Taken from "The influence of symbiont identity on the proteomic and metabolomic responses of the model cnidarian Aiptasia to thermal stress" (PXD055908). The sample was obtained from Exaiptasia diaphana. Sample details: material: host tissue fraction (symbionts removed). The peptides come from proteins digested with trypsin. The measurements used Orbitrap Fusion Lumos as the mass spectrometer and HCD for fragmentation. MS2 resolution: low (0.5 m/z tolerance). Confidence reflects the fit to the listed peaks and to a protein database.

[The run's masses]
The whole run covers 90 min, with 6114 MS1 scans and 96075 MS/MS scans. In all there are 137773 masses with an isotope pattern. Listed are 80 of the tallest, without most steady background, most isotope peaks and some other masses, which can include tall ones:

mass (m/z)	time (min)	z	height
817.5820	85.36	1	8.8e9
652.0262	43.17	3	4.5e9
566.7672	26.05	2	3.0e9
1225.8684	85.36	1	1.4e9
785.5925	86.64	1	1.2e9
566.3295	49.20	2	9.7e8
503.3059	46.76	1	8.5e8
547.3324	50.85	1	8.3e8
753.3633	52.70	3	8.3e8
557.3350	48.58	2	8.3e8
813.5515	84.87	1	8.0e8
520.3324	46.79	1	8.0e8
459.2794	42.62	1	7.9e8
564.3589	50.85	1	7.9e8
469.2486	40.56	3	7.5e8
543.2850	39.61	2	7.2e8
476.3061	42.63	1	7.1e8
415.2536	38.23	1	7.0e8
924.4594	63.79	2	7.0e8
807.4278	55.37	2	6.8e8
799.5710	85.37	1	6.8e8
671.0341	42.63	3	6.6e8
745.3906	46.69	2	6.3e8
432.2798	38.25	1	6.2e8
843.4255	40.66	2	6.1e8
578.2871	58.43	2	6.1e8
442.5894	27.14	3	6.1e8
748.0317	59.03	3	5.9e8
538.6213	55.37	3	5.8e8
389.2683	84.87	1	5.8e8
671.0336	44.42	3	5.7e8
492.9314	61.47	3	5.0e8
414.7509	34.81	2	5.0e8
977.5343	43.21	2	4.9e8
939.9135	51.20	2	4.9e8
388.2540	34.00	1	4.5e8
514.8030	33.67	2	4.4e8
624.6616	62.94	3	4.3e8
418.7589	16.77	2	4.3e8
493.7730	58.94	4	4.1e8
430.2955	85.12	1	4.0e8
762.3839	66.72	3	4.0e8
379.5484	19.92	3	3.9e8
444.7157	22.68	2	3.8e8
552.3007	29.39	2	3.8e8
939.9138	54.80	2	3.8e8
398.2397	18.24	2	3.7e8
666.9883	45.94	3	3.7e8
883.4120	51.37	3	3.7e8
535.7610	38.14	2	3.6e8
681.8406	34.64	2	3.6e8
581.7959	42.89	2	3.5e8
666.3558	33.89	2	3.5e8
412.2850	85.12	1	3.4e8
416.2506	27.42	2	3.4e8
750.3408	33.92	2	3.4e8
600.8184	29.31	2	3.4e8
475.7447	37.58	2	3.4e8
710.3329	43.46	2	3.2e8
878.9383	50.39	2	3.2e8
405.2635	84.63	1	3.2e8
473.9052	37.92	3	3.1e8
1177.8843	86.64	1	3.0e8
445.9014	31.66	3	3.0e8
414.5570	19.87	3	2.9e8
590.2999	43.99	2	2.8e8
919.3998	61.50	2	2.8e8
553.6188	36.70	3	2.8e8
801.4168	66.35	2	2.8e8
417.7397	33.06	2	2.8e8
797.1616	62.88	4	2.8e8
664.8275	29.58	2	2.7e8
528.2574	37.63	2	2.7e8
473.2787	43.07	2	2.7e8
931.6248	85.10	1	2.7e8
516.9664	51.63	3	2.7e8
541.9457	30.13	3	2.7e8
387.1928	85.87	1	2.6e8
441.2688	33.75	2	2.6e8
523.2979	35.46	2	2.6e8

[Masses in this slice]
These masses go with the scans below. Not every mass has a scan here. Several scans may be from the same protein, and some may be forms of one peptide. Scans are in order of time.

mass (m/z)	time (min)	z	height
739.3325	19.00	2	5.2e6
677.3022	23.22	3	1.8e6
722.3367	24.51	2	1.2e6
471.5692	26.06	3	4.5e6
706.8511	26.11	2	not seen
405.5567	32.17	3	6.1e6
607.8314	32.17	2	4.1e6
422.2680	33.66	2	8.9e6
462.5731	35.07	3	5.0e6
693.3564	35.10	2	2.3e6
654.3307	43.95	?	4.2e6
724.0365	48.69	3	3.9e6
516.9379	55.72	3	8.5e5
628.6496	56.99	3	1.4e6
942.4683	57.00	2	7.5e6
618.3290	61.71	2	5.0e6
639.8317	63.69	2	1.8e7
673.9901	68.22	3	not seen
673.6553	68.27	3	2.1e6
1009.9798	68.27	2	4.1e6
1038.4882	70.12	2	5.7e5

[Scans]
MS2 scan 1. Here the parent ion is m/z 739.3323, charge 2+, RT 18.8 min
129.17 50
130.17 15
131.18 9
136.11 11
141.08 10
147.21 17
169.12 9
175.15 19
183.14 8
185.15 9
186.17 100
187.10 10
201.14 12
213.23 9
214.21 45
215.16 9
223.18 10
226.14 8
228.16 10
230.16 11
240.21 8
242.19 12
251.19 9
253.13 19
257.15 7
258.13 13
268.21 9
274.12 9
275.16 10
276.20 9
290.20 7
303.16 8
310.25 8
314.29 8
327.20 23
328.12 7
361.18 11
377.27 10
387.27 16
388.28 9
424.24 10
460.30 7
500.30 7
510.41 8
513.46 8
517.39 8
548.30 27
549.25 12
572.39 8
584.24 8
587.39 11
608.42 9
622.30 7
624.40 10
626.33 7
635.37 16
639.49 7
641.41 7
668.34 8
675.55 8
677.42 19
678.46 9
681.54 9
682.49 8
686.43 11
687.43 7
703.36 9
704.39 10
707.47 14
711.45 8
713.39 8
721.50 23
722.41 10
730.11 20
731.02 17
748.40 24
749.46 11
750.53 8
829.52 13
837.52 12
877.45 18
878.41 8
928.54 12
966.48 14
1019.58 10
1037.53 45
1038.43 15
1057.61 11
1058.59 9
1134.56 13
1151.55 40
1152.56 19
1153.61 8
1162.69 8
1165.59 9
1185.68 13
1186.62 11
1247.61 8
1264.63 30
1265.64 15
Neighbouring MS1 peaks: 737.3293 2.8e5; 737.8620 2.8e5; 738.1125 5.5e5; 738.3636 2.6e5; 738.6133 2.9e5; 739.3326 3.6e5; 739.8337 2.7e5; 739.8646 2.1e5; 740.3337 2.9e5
Explained peaks: [(186.17, "a2"), (129.17, "y1-H2O"), (1037.53, "y9"), (214.21, "b2"), (1151.55, "y10"), (1264.63, "y11"), (548.30, "y5"), (748.40, "y7"), (327.20, "b3"), (1152.56, "y10 13C"), (677.42, "y6"), (877.45, "y8"), (147.21, "y1"), (1038.43, "y9 13C"), (1265.64, "y11 13C"), (1134.56, "y10-NH3"), (549.25, "y5 13C"), (749.46, "y7 13C"), (424.24, "b4-NH3"), (377.27, "y3"), (276.20, "y2"), (678.46, "y6 13C"), (584.24, "b5-NH3"), (310.25, "b3-NH3"), (878.41, "y8 13C"), (713.39, "b6-NH3"), (1247.61, "y11-NH3")]
Leading candidate: NVLNC[+57.0215]EAEGNTEK [99%]
From: GB1/RHD3-type G domain-containing protein (A0A913XZX5)

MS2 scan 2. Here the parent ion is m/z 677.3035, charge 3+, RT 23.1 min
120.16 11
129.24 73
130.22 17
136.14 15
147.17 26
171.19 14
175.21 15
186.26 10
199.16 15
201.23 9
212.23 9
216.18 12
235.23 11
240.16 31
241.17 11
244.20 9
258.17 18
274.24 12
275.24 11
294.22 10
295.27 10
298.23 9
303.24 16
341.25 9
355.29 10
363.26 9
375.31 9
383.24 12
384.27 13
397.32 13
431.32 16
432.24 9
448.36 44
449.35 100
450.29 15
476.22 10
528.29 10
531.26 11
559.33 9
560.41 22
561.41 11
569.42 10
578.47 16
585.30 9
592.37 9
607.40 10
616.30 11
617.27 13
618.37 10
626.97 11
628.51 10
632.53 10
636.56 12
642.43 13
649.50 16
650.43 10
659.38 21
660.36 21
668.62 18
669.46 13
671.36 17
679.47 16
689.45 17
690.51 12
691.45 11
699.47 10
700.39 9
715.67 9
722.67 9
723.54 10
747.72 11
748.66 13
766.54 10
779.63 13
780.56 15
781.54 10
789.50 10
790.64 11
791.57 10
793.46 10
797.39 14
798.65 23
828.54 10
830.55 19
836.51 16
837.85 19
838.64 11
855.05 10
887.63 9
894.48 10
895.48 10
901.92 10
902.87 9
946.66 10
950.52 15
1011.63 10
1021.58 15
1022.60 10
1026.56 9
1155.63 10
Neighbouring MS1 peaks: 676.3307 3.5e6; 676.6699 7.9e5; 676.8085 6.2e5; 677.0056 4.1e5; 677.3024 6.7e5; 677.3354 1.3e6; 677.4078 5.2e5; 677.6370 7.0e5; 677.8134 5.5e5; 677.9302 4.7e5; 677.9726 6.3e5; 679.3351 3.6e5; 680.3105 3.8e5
Explained peaks: [(129.24, "y1-H2O"), (240.16, "b2-H2O"), (147.17, "y1"), (560.41, "y4"), (830.55, "y13²⁺"), (258.17, "b2"), (689.45, "y5"), (431.32, "y3"), (836.51, "y6"), (649.50, "y10²⁺"), (303.24, "y2"), (1021.58, "y8"), (950.52, "y7"), (120.16, "immonium F"), (561.41, "y4 13C"), (1022.60, "y8 13C")]
Leading candidate: EQLTNM[+15.9949]M[+15.9949]EANFEEQRK [99%]
From: a variant or close relative of GB1/RHD3-type G domain-containing protein (A0A913XZX5)

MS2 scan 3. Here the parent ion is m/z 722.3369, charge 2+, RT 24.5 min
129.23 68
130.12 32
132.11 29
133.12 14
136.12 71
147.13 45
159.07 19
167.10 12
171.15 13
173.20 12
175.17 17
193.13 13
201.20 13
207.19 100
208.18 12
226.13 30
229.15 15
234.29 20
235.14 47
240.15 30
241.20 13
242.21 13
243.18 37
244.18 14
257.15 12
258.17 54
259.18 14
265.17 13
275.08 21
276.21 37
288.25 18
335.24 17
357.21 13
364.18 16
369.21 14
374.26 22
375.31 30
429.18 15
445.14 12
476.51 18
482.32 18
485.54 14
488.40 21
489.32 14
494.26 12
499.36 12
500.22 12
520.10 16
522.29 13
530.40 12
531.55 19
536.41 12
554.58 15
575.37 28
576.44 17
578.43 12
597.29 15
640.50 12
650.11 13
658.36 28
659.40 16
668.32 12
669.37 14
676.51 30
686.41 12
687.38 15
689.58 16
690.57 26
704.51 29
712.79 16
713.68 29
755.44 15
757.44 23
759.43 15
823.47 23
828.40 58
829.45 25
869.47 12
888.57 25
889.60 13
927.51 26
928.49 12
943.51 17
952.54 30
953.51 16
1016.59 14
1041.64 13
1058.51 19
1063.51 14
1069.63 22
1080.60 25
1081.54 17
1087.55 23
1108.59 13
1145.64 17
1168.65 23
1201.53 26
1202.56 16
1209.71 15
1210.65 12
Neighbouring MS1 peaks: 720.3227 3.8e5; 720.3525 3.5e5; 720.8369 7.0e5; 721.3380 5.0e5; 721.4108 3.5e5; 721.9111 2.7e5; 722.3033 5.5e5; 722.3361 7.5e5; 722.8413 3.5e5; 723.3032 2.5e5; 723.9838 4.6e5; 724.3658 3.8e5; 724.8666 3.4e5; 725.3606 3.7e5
Explained peaks: [(207.19, "a2"), (136.12, "immonium Y"), (129.23, "y1-H2O"), (258.17, "y2-H2O"), (235.14, "b2"), (147.13, "y1"), (276.21, "y2"), (952.54, "y8"), (375.31, "y3"), (676.51, "y6"), (575.37, "y5"), (1080.60, "y9"), (823.47, "y7"), (1168.65, "b10"), (488.40, "y4"), (1081.54, "y9 13C"), (953.51, "y8 13C"), (364.18, "b3"), (1209.71, "y10"), (1063.51, "y9-NH3"), (1210.65, "y10 13C"), (869.47, "b7")]
Leading candidate: AYEQEM[+15.9949]TSLVEK [99%]
From: GB1/RHD3-type G domain-containing protein (A0A913XZX5)

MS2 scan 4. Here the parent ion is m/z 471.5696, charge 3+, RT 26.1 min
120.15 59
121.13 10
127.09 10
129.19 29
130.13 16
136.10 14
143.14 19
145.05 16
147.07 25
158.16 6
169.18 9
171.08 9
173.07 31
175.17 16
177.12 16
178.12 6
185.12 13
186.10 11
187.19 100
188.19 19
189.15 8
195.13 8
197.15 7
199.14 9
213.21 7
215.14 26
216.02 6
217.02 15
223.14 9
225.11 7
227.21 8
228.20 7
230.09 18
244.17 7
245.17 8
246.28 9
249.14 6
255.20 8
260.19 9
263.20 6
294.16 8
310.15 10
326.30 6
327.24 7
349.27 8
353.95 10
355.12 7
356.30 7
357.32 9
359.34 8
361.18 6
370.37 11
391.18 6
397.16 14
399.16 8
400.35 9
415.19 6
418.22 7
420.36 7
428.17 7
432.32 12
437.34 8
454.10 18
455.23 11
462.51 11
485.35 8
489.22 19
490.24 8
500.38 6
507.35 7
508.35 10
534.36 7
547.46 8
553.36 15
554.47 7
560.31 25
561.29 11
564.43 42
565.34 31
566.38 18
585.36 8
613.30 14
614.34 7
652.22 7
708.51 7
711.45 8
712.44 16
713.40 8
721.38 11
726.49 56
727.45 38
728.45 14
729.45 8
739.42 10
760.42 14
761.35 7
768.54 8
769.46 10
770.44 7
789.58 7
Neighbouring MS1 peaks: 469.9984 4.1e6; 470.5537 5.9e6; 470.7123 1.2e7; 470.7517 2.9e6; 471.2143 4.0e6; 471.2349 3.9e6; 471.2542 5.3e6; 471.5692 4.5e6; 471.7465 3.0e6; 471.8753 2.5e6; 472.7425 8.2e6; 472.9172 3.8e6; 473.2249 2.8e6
Explained peaks: [(560.31, "y5"), (489.22, "y4"), (177.12, "b2-H2O"), (175.17, "y1"), (553.36, "b5"), (760.42, "y7"), (432.32, "y3"), (462.51, "b9²⁺"), (370.37, "b7²⁺"), (721.38, "b7-H2O"), (561.29, "y5 13C"), (739.42, "b7"), (490.24, "y4 13C"), (294.16, "b3"), (195.13, "b2"), (554.47, "b5 13C"), (761.35, "y7 13C"), (158.16, "y1-NH3"), (415.19, "y3-NH3")]
Leading candidate: GHVC[+57.0215]VVSIAGPC[+57.0215]R at M+1 [90%]
From: GB1/RHD3-type G domain-containing protein (A0A913XZX5)

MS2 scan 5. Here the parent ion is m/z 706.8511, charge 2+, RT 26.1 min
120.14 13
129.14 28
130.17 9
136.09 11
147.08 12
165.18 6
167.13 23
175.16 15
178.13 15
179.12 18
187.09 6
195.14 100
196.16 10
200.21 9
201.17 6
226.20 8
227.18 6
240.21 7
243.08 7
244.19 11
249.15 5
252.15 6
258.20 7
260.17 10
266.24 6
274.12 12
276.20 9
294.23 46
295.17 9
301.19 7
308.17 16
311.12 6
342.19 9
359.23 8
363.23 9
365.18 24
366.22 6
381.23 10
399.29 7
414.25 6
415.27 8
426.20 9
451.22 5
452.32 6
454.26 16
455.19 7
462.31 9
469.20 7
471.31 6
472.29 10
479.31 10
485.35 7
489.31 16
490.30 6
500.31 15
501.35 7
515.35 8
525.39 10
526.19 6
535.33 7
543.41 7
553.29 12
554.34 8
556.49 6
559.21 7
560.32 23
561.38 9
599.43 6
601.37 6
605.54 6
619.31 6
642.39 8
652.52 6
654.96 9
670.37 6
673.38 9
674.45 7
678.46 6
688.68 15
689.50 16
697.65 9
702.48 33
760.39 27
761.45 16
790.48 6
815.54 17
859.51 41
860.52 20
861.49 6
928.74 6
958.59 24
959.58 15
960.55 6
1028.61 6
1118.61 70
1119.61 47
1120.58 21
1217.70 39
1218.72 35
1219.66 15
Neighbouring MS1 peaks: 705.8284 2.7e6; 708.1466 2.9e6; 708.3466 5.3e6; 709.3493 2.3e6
Explained peaks: [(195.14, "b2"), (1118.61, "y10"), (1119.61, "y10 13C"), (294.23, "b3"), (859.51, "y8"), (1217.70, "y11"), (1218.72, "y11 13C"), (760.39, "y7"), (958.59, "y9"), (560.32, "y5"), (167.13, "a2"), (860.52, "y8 13C"), (761.45, "y7 13C"), (454.26, "b4"), (489.31, "y4"), (175.16, "y1"), (959.58, "y9 13C"), (553.29, "b5"), (472.29, "y4-NH3"), (525.39, "a5"), (673.38, "y6"), (462.31, "b9²⁺"), (426.20, "a4"), (276.20, "b3-H2O"), (697.65, "precursor-H2O²⁺"), (561.38, "y5 13C"), (415.27, "y3-NH3"), (535.33, "b5-H2O"), (652.52, "b6"), (490.30, "y4 13C"), (266.24, "a3"), (471.31, "y4-H2O"), (414.25, "y3-H2O")]
Leading candidate: GHVC[+57.0215]VVSIAGPC[+57.0215]R at M+1 [99%]
From: GB1/RHD3-type G domain-containing protein (A0A913XZX5)

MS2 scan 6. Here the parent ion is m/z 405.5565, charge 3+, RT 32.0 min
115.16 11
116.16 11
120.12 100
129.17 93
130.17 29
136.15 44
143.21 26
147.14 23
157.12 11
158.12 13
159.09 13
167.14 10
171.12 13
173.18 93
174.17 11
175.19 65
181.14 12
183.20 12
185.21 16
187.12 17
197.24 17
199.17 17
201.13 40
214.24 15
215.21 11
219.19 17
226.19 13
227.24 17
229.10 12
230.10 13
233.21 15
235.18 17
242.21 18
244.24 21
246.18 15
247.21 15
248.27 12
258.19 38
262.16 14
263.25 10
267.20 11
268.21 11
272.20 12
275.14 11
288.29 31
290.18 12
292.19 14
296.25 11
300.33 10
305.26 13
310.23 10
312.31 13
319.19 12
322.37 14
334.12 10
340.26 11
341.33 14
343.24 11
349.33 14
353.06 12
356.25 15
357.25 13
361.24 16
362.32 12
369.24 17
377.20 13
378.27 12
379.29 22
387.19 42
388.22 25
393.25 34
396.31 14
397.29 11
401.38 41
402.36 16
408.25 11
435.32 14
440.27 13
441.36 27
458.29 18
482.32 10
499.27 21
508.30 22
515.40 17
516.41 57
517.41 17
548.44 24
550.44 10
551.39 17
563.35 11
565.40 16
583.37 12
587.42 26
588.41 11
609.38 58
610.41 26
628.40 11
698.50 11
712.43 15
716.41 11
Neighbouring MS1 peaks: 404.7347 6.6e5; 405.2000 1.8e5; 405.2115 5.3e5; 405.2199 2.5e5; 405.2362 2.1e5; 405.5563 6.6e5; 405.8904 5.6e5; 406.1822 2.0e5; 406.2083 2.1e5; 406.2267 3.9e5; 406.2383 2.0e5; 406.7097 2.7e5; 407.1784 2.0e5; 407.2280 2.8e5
Explained peaks: [(175.19, "y1"), (516.41, "y4"), (401.38, "y3"), (288.29, "y2"), (587.42, "y5"), (242.21, "b2"), (517.41, "y4 13C"), (402.36, "y3 13C"), (214.24, "a2"), (588.41, "y5 13C"), (628.40, "b5"), (716.41, "y6"), (482.32, "b4-NH3")]
Leading candidate: KIPC[+57.0215]EADLLR [95%]
From: a variant or close relative of GB1/RHD3-type G domain-containing protein (A0A913XZX5)

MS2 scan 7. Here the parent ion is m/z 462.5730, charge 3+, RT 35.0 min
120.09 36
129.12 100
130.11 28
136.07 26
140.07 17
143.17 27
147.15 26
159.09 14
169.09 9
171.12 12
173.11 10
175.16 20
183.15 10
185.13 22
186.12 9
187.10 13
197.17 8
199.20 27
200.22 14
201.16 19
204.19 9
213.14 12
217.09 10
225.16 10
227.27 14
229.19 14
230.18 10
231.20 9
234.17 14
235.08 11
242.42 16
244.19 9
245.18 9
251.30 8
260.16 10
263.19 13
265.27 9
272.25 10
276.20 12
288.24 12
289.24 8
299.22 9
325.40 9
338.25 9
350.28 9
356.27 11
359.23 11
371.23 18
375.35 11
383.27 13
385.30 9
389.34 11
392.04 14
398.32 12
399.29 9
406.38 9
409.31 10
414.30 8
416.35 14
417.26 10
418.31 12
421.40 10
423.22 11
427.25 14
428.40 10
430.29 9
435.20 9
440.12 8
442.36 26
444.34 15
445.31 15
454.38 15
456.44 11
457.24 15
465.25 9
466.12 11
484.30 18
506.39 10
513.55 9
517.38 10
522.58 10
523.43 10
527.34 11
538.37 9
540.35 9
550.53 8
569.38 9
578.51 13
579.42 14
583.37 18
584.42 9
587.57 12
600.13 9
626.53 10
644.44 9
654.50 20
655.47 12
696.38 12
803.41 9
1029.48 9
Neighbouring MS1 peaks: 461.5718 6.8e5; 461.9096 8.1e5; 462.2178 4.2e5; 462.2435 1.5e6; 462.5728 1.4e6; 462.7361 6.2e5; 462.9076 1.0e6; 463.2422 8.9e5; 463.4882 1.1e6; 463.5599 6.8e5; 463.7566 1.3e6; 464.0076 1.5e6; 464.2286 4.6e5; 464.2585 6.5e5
Explained peaks: [(129.12, "y1-H2O"), (120.09, "immonium F"), (147.15, "y1"), (185.13, "a2"), (654.50, "y6"), (484.30, "y4"), (371.23, "y3"), (583.37, "y5"), (234.17, "y2"), (392.04, "y7²⁺ or y10³⁺"), (213.14, "b2"), (587.57, "y10²⁺"), (803.41, "b7"), (584.42, "y5 13C"), (440.12, "b4-NH3")]
Leading candidate: [-17.0265]-QTEDFKAVLHSK [99%]
From: GB1/RHD3-type G domain-containing protein (A0A913XZX5)

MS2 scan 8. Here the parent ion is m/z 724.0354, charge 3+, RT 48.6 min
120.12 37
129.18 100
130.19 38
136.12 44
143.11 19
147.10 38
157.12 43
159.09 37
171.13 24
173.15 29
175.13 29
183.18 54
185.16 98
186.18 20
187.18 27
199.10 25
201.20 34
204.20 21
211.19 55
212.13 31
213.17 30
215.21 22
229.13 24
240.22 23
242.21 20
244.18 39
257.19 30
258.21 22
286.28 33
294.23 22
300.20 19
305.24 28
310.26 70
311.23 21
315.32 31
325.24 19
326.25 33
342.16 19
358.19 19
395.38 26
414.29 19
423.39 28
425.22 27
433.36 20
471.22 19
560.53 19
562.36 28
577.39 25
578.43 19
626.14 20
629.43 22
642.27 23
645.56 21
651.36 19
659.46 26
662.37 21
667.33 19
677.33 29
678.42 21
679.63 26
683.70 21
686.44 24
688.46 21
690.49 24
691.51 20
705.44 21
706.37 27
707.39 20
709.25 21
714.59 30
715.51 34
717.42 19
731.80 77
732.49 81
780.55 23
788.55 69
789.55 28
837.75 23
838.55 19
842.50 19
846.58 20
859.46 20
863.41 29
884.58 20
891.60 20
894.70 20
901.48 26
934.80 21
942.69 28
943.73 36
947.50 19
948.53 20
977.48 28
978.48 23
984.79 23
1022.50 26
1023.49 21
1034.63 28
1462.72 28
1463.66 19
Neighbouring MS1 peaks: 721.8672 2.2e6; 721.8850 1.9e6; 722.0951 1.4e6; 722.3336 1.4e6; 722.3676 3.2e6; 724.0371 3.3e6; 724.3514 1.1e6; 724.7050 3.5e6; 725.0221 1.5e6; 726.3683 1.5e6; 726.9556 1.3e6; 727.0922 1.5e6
Explained peaks: [(129.18, "y1-H2O"), (185.16, "b2"), (731.80, "y12²⁺"), (788.55, "y13²⁺"), (157.12, "a2"), (147.10, "y1"), (159.09, "immonium W"), (286.28, "b3"), (863.41, "y7"), (677.33, "y6"), (977.48, "y8"), (305.24, "y3"), (562.36, "y5"), (1462.72, "y12"), (187.18, "y2-NH3"), (577.39, "b6-H2O"), (690.49, "b7-H2O"), (204.20, "y2"), (683.70, "y11²⁺"), (645.56, "b12-H2O²⁺"), (433.36, "y4"), (894.70, "y15²⁺"), (1463.66, "y12 13C")]
Leading candidate: LATPLVLPNNC[+57.0215]NWDEKTGK [99%]
From: GB1/RHD3-type G domain-containing protein (A0A913XZX5)

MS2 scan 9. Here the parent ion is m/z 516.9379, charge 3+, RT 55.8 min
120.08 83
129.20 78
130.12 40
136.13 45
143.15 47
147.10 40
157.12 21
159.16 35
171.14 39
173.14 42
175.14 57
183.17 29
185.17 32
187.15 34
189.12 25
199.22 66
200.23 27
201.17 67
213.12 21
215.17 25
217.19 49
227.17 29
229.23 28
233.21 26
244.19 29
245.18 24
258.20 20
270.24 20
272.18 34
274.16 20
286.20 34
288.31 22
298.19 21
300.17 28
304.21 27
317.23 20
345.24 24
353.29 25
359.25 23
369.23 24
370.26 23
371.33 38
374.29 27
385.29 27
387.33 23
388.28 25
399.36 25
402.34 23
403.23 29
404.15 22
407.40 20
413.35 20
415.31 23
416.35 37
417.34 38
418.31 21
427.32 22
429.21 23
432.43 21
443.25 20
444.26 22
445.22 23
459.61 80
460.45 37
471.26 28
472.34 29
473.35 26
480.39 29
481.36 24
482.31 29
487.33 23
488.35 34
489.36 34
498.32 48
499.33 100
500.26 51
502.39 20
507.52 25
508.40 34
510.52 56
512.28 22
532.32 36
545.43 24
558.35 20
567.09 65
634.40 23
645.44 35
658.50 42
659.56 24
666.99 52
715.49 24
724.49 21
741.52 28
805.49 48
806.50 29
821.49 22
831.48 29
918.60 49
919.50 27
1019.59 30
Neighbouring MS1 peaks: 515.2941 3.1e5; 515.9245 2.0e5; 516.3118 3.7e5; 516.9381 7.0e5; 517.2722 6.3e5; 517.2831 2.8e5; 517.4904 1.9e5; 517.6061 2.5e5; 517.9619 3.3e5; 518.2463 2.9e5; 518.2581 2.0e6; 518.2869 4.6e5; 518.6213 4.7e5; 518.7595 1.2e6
Explained peaks: [(567.09, "y9²⁺ or b10²⁺"), (175.14, "y1"), (510.52, "y8²⁺"), (666.99, "y11²⁺"), (918.60, "y7"), (217.19, "b2"), (417.34, "y3"), (416.35, "y6²⁺"), (532.32, "y4"), (645.44, "y5"), (159.16, "immonium W"), (286.20, "b3-H2O"), (1019.59, "y8"), (831.48, "y6"), (919.50, "y7 13C"), (304.21, "b3"), (399.36, "y3-H2O or b4-H2O"), (189.12, "a2"), (724.49, "y12²⁺")]
Leading candidate: TDSILTSWLDKNR [99%]
From: GB1/RHD3-type G domain-containing protein (A0A913XZX5)

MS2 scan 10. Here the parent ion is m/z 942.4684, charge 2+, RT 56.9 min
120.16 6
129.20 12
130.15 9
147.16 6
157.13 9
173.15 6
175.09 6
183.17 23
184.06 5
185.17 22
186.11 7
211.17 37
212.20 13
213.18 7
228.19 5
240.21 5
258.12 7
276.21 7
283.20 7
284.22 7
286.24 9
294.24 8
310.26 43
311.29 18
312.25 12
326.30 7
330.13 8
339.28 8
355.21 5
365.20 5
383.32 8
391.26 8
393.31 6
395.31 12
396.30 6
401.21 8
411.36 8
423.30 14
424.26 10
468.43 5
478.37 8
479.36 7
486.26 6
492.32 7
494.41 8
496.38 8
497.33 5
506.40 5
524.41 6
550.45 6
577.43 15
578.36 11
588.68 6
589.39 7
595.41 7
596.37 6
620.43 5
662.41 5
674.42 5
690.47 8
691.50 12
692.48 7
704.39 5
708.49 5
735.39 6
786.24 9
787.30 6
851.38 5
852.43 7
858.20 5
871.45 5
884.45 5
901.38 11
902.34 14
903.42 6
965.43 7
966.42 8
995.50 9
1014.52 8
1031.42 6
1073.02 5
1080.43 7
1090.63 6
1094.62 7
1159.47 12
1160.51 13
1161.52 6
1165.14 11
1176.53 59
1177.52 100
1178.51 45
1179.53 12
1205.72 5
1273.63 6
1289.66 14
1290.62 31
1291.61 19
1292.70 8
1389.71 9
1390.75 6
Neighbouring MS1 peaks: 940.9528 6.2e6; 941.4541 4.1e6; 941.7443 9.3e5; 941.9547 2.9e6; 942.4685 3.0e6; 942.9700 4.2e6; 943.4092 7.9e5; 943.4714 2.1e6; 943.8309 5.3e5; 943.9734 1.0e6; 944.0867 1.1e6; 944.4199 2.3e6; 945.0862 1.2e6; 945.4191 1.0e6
Relative to scan 8, this peptide measures about 286.16 Da lighter. Recurring here: scan 8's b2, b3 and y1. Moved by the same mass: scan 8's y5 to 276.21 (y2 here), y6 to 391.26 (y3 here), y12 to 1176.53 (y9 here).
Explained peaks: [(1176.53, "y9"), (185.17, "b2"), (577.43, "b6-H2O or y4"), (1289.66, "y10"), (691.50, "y5 or b7-NH3"), (129.20, "y1-H2O"), (1159.47, "y9-NH3"), (157.13, "a2"), (286.24, "b3"), (690.47, "b7-H2O"), (496.38, "b5"), (478.37, "b5-H2O"), (383.32, "b4"), (391.26, "y3"), (595.41, "b6"), (965.43, "y7"), (276.21, "y2"), (147.16, "y1"), (468.43, "a5"), (851.38, "y6"), (708.49, "b7"), (674.42, "y5-NH3")]
Leading candidate: LATPLVLPNNC[+57.0215]NWDEK [99%]
From: GB1/RHD3-type G domain-containing protein (A0A913XZX5)

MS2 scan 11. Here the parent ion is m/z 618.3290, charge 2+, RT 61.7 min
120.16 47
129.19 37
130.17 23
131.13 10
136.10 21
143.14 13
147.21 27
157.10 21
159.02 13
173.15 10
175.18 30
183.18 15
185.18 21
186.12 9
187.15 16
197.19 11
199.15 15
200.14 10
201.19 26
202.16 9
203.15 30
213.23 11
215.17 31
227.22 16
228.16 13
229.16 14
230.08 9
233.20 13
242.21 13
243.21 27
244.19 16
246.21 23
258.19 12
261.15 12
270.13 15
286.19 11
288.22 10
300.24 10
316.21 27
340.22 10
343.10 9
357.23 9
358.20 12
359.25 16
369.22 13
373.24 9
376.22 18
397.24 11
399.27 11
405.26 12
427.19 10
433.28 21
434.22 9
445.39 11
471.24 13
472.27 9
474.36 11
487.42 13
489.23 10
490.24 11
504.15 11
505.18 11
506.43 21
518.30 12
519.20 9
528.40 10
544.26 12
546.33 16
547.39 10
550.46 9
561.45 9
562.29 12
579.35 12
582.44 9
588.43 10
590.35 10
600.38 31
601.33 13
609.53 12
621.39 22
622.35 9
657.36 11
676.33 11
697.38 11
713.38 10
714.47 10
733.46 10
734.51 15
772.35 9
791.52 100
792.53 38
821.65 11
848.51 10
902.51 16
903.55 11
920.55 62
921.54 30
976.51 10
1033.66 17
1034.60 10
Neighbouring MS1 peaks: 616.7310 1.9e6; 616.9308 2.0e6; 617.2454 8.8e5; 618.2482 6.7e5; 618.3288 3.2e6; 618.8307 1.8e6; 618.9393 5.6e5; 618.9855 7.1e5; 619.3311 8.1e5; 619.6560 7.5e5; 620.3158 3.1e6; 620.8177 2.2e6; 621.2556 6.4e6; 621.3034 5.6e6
Explained peaks: [(791.52, "y7"), (920.55, "y8"), (120.16, "immonium F"), (792.53, "y7 13C"), (129.19, "y1-H2O"), (175.18, "a2"), (203.15, "b2"), (921.54, "y8 13C"), (316.21, "b3"), (147.21, "y1"), (246.21, "y2"), (621.39, "y5"), (506.43, "y4"), (185.18, "b2-H2O"), (1033.66, "y9"), (359.25, "y3"), (902.51, "y8-H2O"), (734.51, "y6"), (609.53, "precursor-H2O²⁺"), (445.39, "b4"), (288.22, "a3"), (1034.60, "y9 13C"), (427.19, "b4-H2O"), (622.35, "y5 13C")]
Leading candidate: SDLEGLDFIVK [99%]
From: GB1/RHD3-type G domain-containing protein (A0A913XZX5)

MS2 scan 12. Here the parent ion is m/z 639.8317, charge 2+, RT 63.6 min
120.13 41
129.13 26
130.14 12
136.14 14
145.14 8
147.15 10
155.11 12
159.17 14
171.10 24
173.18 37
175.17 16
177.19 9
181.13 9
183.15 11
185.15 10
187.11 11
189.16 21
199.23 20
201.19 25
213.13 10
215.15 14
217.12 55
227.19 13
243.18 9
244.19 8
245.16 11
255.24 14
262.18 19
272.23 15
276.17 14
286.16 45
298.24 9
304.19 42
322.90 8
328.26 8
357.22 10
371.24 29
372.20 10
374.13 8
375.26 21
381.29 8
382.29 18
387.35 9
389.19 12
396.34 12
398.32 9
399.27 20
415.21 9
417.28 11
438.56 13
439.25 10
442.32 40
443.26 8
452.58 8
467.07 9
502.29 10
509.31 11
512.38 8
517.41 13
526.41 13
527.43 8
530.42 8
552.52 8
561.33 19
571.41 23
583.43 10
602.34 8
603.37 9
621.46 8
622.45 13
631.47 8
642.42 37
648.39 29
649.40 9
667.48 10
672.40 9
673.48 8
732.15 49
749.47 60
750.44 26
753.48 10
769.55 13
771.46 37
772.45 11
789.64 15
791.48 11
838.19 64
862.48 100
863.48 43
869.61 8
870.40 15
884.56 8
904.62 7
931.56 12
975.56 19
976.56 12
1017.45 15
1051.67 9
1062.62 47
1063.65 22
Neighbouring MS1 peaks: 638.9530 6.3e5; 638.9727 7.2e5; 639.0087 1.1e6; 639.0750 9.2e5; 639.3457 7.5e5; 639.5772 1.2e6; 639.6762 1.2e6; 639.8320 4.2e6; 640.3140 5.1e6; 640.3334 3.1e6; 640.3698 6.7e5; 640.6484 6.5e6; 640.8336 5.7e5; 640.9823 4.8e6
Against scan 9, this peptide measures about 270.14 Da lighter. The peaks in common include scan 9's b2 and b3. Shifted by that mass: that scan's y3 to 147.15 (y1 here), y4 to 262.18 (y2 here), y5 to 375.26 (y3 here), y6 to 561.33 (y4 here), y7 to 648.39 (y5 here).
Explained peaks: [(862.48, "y7"), (749.47, "y6"), (217.12, "b2"), (1062.62, "y9"), (286.16, "b3-H2O"), (863.48, "y7 13C"), (304.19, "b3"), (648.39, "y5"), (750.44, "y6 13C"), (129.13, "y1-H2O"), (1063.65, "y9 13C"), (375.26, "y3"), (189.16, "a2"), (399.27, "b4-H2O"), (262.18, "y2"), (561.33, "y4"), (975.56, "y8"), (276.17, "a3"), (159.17, "immonium W"), (389.19, "a4"), (976.56, "y8 13C"), (417.28, "b4"), (245.16, "y2-NH3"), (147.15, "y1"), (357.22, "y3-H2O"), (649.40, "y5 13C"), (512.38, "b5-H2O"), (530.42, "b5"), (904.62, "b8")]
Leading candidate: TDSILTSWLDK [99%]
From: GB1/RHD3-type G domain-containing protein (A0A913XZX5)

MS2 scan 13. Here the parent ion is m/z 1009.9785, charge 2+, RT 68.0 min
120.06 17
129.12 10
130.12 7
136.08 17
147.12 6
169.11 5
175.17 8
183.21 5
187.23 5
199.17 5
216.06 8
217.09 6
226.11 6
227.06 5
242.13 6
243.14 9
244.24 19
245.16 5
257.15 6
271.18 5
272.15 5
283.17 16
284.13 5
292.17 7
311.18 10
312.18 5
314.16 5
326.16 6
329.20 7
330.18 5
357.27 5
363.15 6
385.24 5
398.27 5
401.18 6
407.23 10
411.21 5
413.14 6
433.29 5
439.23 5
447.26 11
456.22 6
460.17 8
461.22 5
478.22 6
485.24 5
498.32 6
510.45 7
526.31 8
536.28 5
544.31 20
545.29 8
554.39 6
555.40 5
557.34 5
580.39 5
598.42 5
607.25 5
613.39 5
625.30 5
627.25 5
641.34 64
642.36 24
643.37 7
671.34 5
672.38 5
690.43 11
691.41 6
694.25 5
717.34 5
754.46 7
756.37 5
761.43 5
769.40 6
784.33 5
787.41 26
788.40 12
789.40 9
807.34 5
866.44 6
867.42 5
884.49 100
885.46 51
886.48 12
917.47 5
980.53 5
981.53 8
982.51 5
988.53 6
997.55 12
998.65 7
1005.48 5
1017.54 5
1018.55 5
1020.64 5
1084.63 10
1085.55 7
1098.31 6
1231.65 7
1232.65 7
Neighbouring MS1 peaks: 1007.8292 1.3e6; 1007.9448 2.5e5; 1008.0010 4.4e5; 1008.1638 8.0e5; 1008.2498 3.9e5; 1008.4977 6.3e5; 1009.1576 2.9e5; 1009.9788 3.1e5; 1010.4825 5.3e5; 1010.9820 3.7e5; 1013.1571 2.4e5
Explained peaks: [(884.49, "y8"), (885.46, "y8 13C"), (787.41, "y7"), (244.24, "y2"), (120.06, "immonium F"), (283.17, "a2"), (788.40, "b7"), (997.55, "y9"), (690.43, "y6"), (1084.63, "y10"), (311.18, "b2"), (129.12, "y1-H2O"), (998.65, "y9 13C"), (1085.55, "y10 13C"), (1231.65, "y11"), (1232.65, "b11"), (147.12, "y1"), (769.40, "y7-H2O"), (691.41, "y6 13C"), (672.38, "y6-H2O"), (717.34, "b6"), (398.27, "b3"), (980.53, "y9-NH3"), (917.47, "b8-H2O")]
Leading candidate: YFSGFDAFSLPPPAYDPK [99%]
From: GB1/RHD3-type G domain-containing protein (A0A913XZX5)

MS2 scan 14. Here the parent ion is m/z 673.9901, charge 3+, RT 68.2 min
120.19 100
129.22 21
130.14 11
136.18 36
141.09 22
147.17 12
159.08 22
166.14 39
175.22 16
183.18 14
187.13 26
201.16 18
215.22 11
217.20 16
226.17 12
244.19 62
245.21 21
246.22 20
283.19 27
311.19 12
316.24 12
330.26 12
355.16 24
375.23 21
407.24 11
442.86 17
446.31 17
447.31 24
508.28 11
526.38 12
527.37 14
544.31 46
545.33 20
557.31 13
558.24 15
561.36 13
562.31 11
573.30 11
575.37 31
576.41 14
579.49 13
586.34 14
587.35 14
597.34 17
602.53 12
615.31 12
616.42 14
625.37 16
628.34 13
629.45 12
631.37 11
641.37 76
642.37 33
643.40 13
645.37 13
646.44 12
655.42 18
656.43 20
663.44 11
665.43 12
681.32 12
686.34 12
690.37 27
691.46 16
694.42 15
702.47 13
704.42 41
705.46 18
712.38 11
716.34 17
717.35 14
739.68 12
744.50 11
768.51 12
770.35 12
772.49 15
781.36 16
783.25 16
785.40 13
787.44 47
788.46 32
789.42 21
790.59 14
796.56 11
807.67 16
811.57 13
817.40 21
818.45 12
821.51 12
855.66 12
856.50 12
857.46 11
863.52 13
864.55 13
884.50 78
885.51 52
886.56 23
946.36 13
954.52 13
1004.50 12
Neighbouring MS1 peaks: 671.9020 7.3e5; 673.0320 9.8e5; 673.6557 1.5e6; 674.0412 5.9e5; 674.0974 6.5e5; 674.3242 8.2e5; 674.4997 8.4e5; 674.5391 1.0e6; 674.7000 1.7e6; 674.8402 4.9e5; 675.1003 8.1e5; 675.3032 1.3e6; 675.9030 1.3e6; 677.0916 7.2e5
Explained peaks: [(120.19, "immonium F"), (884.50, "y8"), (244.19, "y2"), (885.51, "y8 13C"), (787.44, "y7"), (136.18, "immonium Y"), (283.19, "a2"), (690.37, "y6"), (616.42, "y11²⁺"), (811.57, "y15²⁺"), (147.17, "y1"), (665.43, "b12²⁺"), (226.17, "y2-H2O"), (311.19, "b2")]
Leading candidate: YFSGFDAFSLPPPAYDPK at M+1 [98%]
From: GB1/RHD3-type G domain-containing protein (A0A913XZX5)

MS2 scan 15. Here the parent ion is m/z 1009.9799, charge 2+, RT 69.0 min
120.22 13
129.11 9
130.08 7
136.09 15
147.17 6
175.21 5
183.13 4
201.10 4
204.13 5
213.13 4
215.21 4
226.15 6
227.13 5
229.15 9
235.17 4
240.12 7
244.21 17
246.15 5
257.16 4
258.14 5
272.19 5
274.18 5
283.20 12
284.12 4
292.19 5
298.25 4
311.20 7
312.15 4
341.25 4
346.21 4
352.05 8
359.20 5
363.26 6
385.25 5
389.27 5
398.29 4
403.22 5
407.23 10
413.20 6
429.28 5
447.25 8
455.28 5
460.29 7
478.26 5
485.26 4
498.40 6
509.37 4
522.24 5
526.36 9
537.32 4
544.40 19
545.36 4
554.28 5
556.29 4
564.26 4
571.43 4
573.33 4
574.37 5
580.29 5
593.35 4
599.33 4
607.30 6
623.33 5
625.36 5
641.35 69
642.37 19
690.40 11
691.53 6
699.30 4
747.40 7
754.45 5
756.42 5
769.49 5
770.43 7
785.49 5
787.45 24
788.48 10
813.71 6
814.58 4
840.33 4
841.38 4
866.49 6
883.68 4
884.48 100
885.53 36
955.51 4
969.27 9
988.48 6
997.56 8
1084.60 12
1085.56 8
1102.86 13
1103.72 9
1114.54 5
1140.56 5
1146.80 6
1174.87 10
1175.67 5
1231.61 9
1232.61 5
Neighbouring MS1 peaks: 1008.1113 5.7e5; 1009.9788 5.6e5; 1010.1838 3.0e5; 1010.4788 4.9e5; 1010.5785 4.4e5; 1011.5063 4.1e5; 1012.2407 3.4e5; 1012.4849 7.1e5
The same precursor as scan 13. The peaks in common include that scan's y1, y2, y6, y7, y8, y9, y10 and y11.
Explained peaks: [(884.48, "y8"), (885.53, "y8 13C"), (787.45, "y7"), (244.21, "y2"), (120.22, "immonium F"), (283.20, "a2"), (1084.60, "y10"), (690.40, "y6"), (129.11, "y1-H2O"), (1231.61, "y11"), (997.56, "y9"), (1085.56, "y10 13C"), (311.20, "b2"), (226.15, "y2-H2O"), (866.49, "y8-H2O"), (147.17, "y1"), (691.53, "y6 13C"), (1232.61, "b11"), (455.28, "b4"), (574.37, "a5"), (769.49, "y7-H2O"), (522.24, "y4"), (359.20, "y3"), (398.29, "b3"), (341.25, "y3-H2O"), (593.35, "y5"), (699.30, "b6-H2O")]
Leading candidate: YFSGFDAFSLPPPAYDPK [99%]
From: GB1/RHD3-type G domain-containing protein (A0A913XZX5)

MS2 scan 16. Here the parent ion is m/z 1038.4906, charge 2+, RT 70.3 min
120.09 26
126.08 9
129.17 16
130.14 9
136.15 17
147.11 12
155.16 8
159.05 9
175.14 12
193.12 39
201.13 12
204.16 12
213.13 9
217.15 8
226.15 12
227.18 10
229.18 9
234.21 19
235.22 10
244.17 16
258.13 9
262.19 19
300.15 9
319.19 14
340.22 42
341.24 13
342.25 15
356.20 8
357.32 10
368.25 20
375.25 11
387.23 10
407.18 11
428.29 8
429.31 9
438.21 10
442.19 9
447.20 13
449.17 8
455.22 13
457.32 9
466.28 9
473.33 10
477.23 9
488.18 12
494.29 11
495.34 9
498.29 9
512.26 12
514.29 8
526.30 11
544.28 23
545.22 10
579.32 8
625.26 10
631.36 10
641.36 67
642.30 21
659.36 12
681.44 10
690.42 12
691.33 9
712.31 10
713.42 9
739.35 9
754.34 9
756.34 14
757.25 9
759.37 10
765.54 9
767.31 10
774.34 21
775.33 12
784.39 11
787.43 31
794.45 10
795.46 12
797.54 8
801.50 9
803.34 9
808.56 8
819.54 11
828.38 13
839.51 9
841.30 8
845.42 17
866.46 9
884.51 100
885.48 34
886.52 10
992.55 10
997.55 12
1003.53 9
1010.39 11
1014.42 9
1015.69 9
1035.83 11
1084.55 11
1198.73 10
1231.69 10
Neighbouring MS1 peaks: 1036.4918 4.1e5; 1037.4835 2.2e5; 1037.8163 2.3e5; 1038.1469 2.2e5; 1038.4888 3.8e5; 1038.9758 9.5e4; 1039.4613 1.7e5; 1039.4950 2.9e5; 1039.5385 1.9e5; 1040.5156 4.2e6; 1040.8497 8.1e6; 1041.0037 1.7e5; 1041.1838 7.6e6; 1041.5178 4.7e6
Compared with scan 15, the neutral mass is about 57.02 Da heavier. Recurring here: that scan's y1, y2, y6, y7, y8, y9, y10 and y11. Moved by the same mass: scan 15's b2 to 368.25, b3 to 455.22, b4 to 512.26.
Explained peaks: [(884.51, "y8"), (641.36, "b5-H2O"), (340.22, "a2"), (193.12, "a1"), (885.48, "y8 13C"), (787.43, "y7"), (120.09, "immonium F"), (774.34, "b6"), (642.30, "b5-H2O 13C"), (368.25, "b2"), (136.15, "immonium Y"), (845.42, "b7"), (129.17, "y1-H2O"), (244.17, "y2"), (756.34, "b6-H2O"), (455.22, "b3"), (997.55, "y9"), (147.11, "y1"), (775.33, "b6 13C"), (659.36, "b5"), (512.26, "b4"), (690.42, "y6"), (226.15, "y2-H2O"), (494.29, "b4-H2O"), (1084.55, "y10"), (631.36, "a5"), (1231.69, "y11"), (992.55, "b8"), (866.46, "y8-H2O")]
Leading candidate: [+57.0215]-YFSGFDAFSLPPPAYDPK [70%]
From: GB1/RHD3-type G domain-containing protein (A0A913XZX5), if the peptide is right

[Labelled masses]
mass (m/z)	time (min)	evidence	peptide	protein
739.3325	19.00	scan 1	NVLNC[+57.0215]EAEGNTEK	GB1/RHD3-type G domain-containing protein (A0A913XZX5)
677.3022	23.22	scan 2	EQLTNM[+15.9949]M[+15.9949]EANFEEQRK	a variant or close relative of GB1/RHD3-type G domain-containing protein (A0A913XZX5)
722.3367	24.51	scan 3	AYEQEM[+15.9949]TSLVEK	GB1/RHD3-type G domain-containing protein (A0A913XZX5)
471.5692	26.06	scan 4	GHVC[+57.0215]VVSIAGPC[+57.0215]R at M+1	GB1/RHD3-type G domain-containing protein (A0A913XZX5)
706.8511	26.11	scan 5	GHVC[+57.0215]VVSIAGPC[+57.0215]R at M+1	GB1/RHD3-type G domain-containing protein (A0A913XZX5)
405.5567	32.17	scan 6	KIPC[+57.0215]EADLLR	a variant or close relative of GB1/RHD3-type G domain-containing protein (A0A913XZX5)
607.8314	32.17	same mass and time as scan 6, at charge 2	KIPC[+57.0215]EADLLR	a variant or close relative of GB1/RHD3-type G domain-containing protein (A0A913XZX5)
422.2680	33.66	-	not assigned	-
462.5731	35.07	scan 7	[-17.0265]-QTEDFKAVLHSK	GB1/RHD3-type G domain-containing protein (A0A913XZX5)
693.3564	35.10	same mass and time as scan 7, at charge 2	[-17.0265]-QTEDFKAVLHSK	GB1/RHD3-type G domain-containing protein (A0A913XZX5)
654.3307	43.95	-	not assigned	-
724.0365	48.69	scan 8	LATPLVLPNNC[+57.0215]NWDEKTGK	GB1/RHD3-type G domain-containing protein (A0A913XZX5)
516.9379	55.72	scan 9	TDSILTSWLDKNR	GB1/RHD3-type G domain-containing protein (A0A913XZX5)
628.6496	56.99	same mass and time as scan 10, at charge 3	LATPLVLPNNC[+57.0215]NWDEK	GB1/RHD3-type G domain-containing protein (A0A913XZX5)
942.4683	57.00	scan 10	LATPLVLPNNC[+57.0215]NWDEK	GB1/RHD3-type G domain-containing protein (A0A913XZX5)
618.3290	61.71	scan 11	SDLEGLDFIVK	GB1/RHD3-type G domain-containing protein (A0A913XZX5)
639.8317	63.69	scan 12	TDSILTSWLDK	GB1/RHD3-type G domain-containing protein (A0A913XZX5)
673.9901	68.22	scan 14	YFSGFDAFSLPPPAYDPK at M+1	GB1/RHD3-type G domain-containing protein (A0A913XZX5)
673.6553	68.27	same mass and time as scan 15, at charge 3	YFSGFDAFSLPPPAYDPK	GB1/RHD3-type G domain-containing protein (A0A913XZX5)
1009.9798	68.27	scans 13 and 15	YFSGFDAFSLPPPAYDPK	GB1/RHD3-type G domain-containing protein (A0A913XZX5)
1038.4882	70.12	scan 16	[+57.0215]-YFSGFDAFSLPPPAYDPK (uncertain)	GB1/RHD3-type G domain-containing protein (A0A913XZX5), if the peptide is right

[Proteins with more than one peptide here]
- Scans 1, 2, 3, 4, 5, 6, 7, 8, 9, 10, 11, 12, 13, 14 and 15: 12 peptides of GB1/RHD3-type G domain-containing protein (A0A913XZX5) or of its close relatives. Scan 16 may belong here too.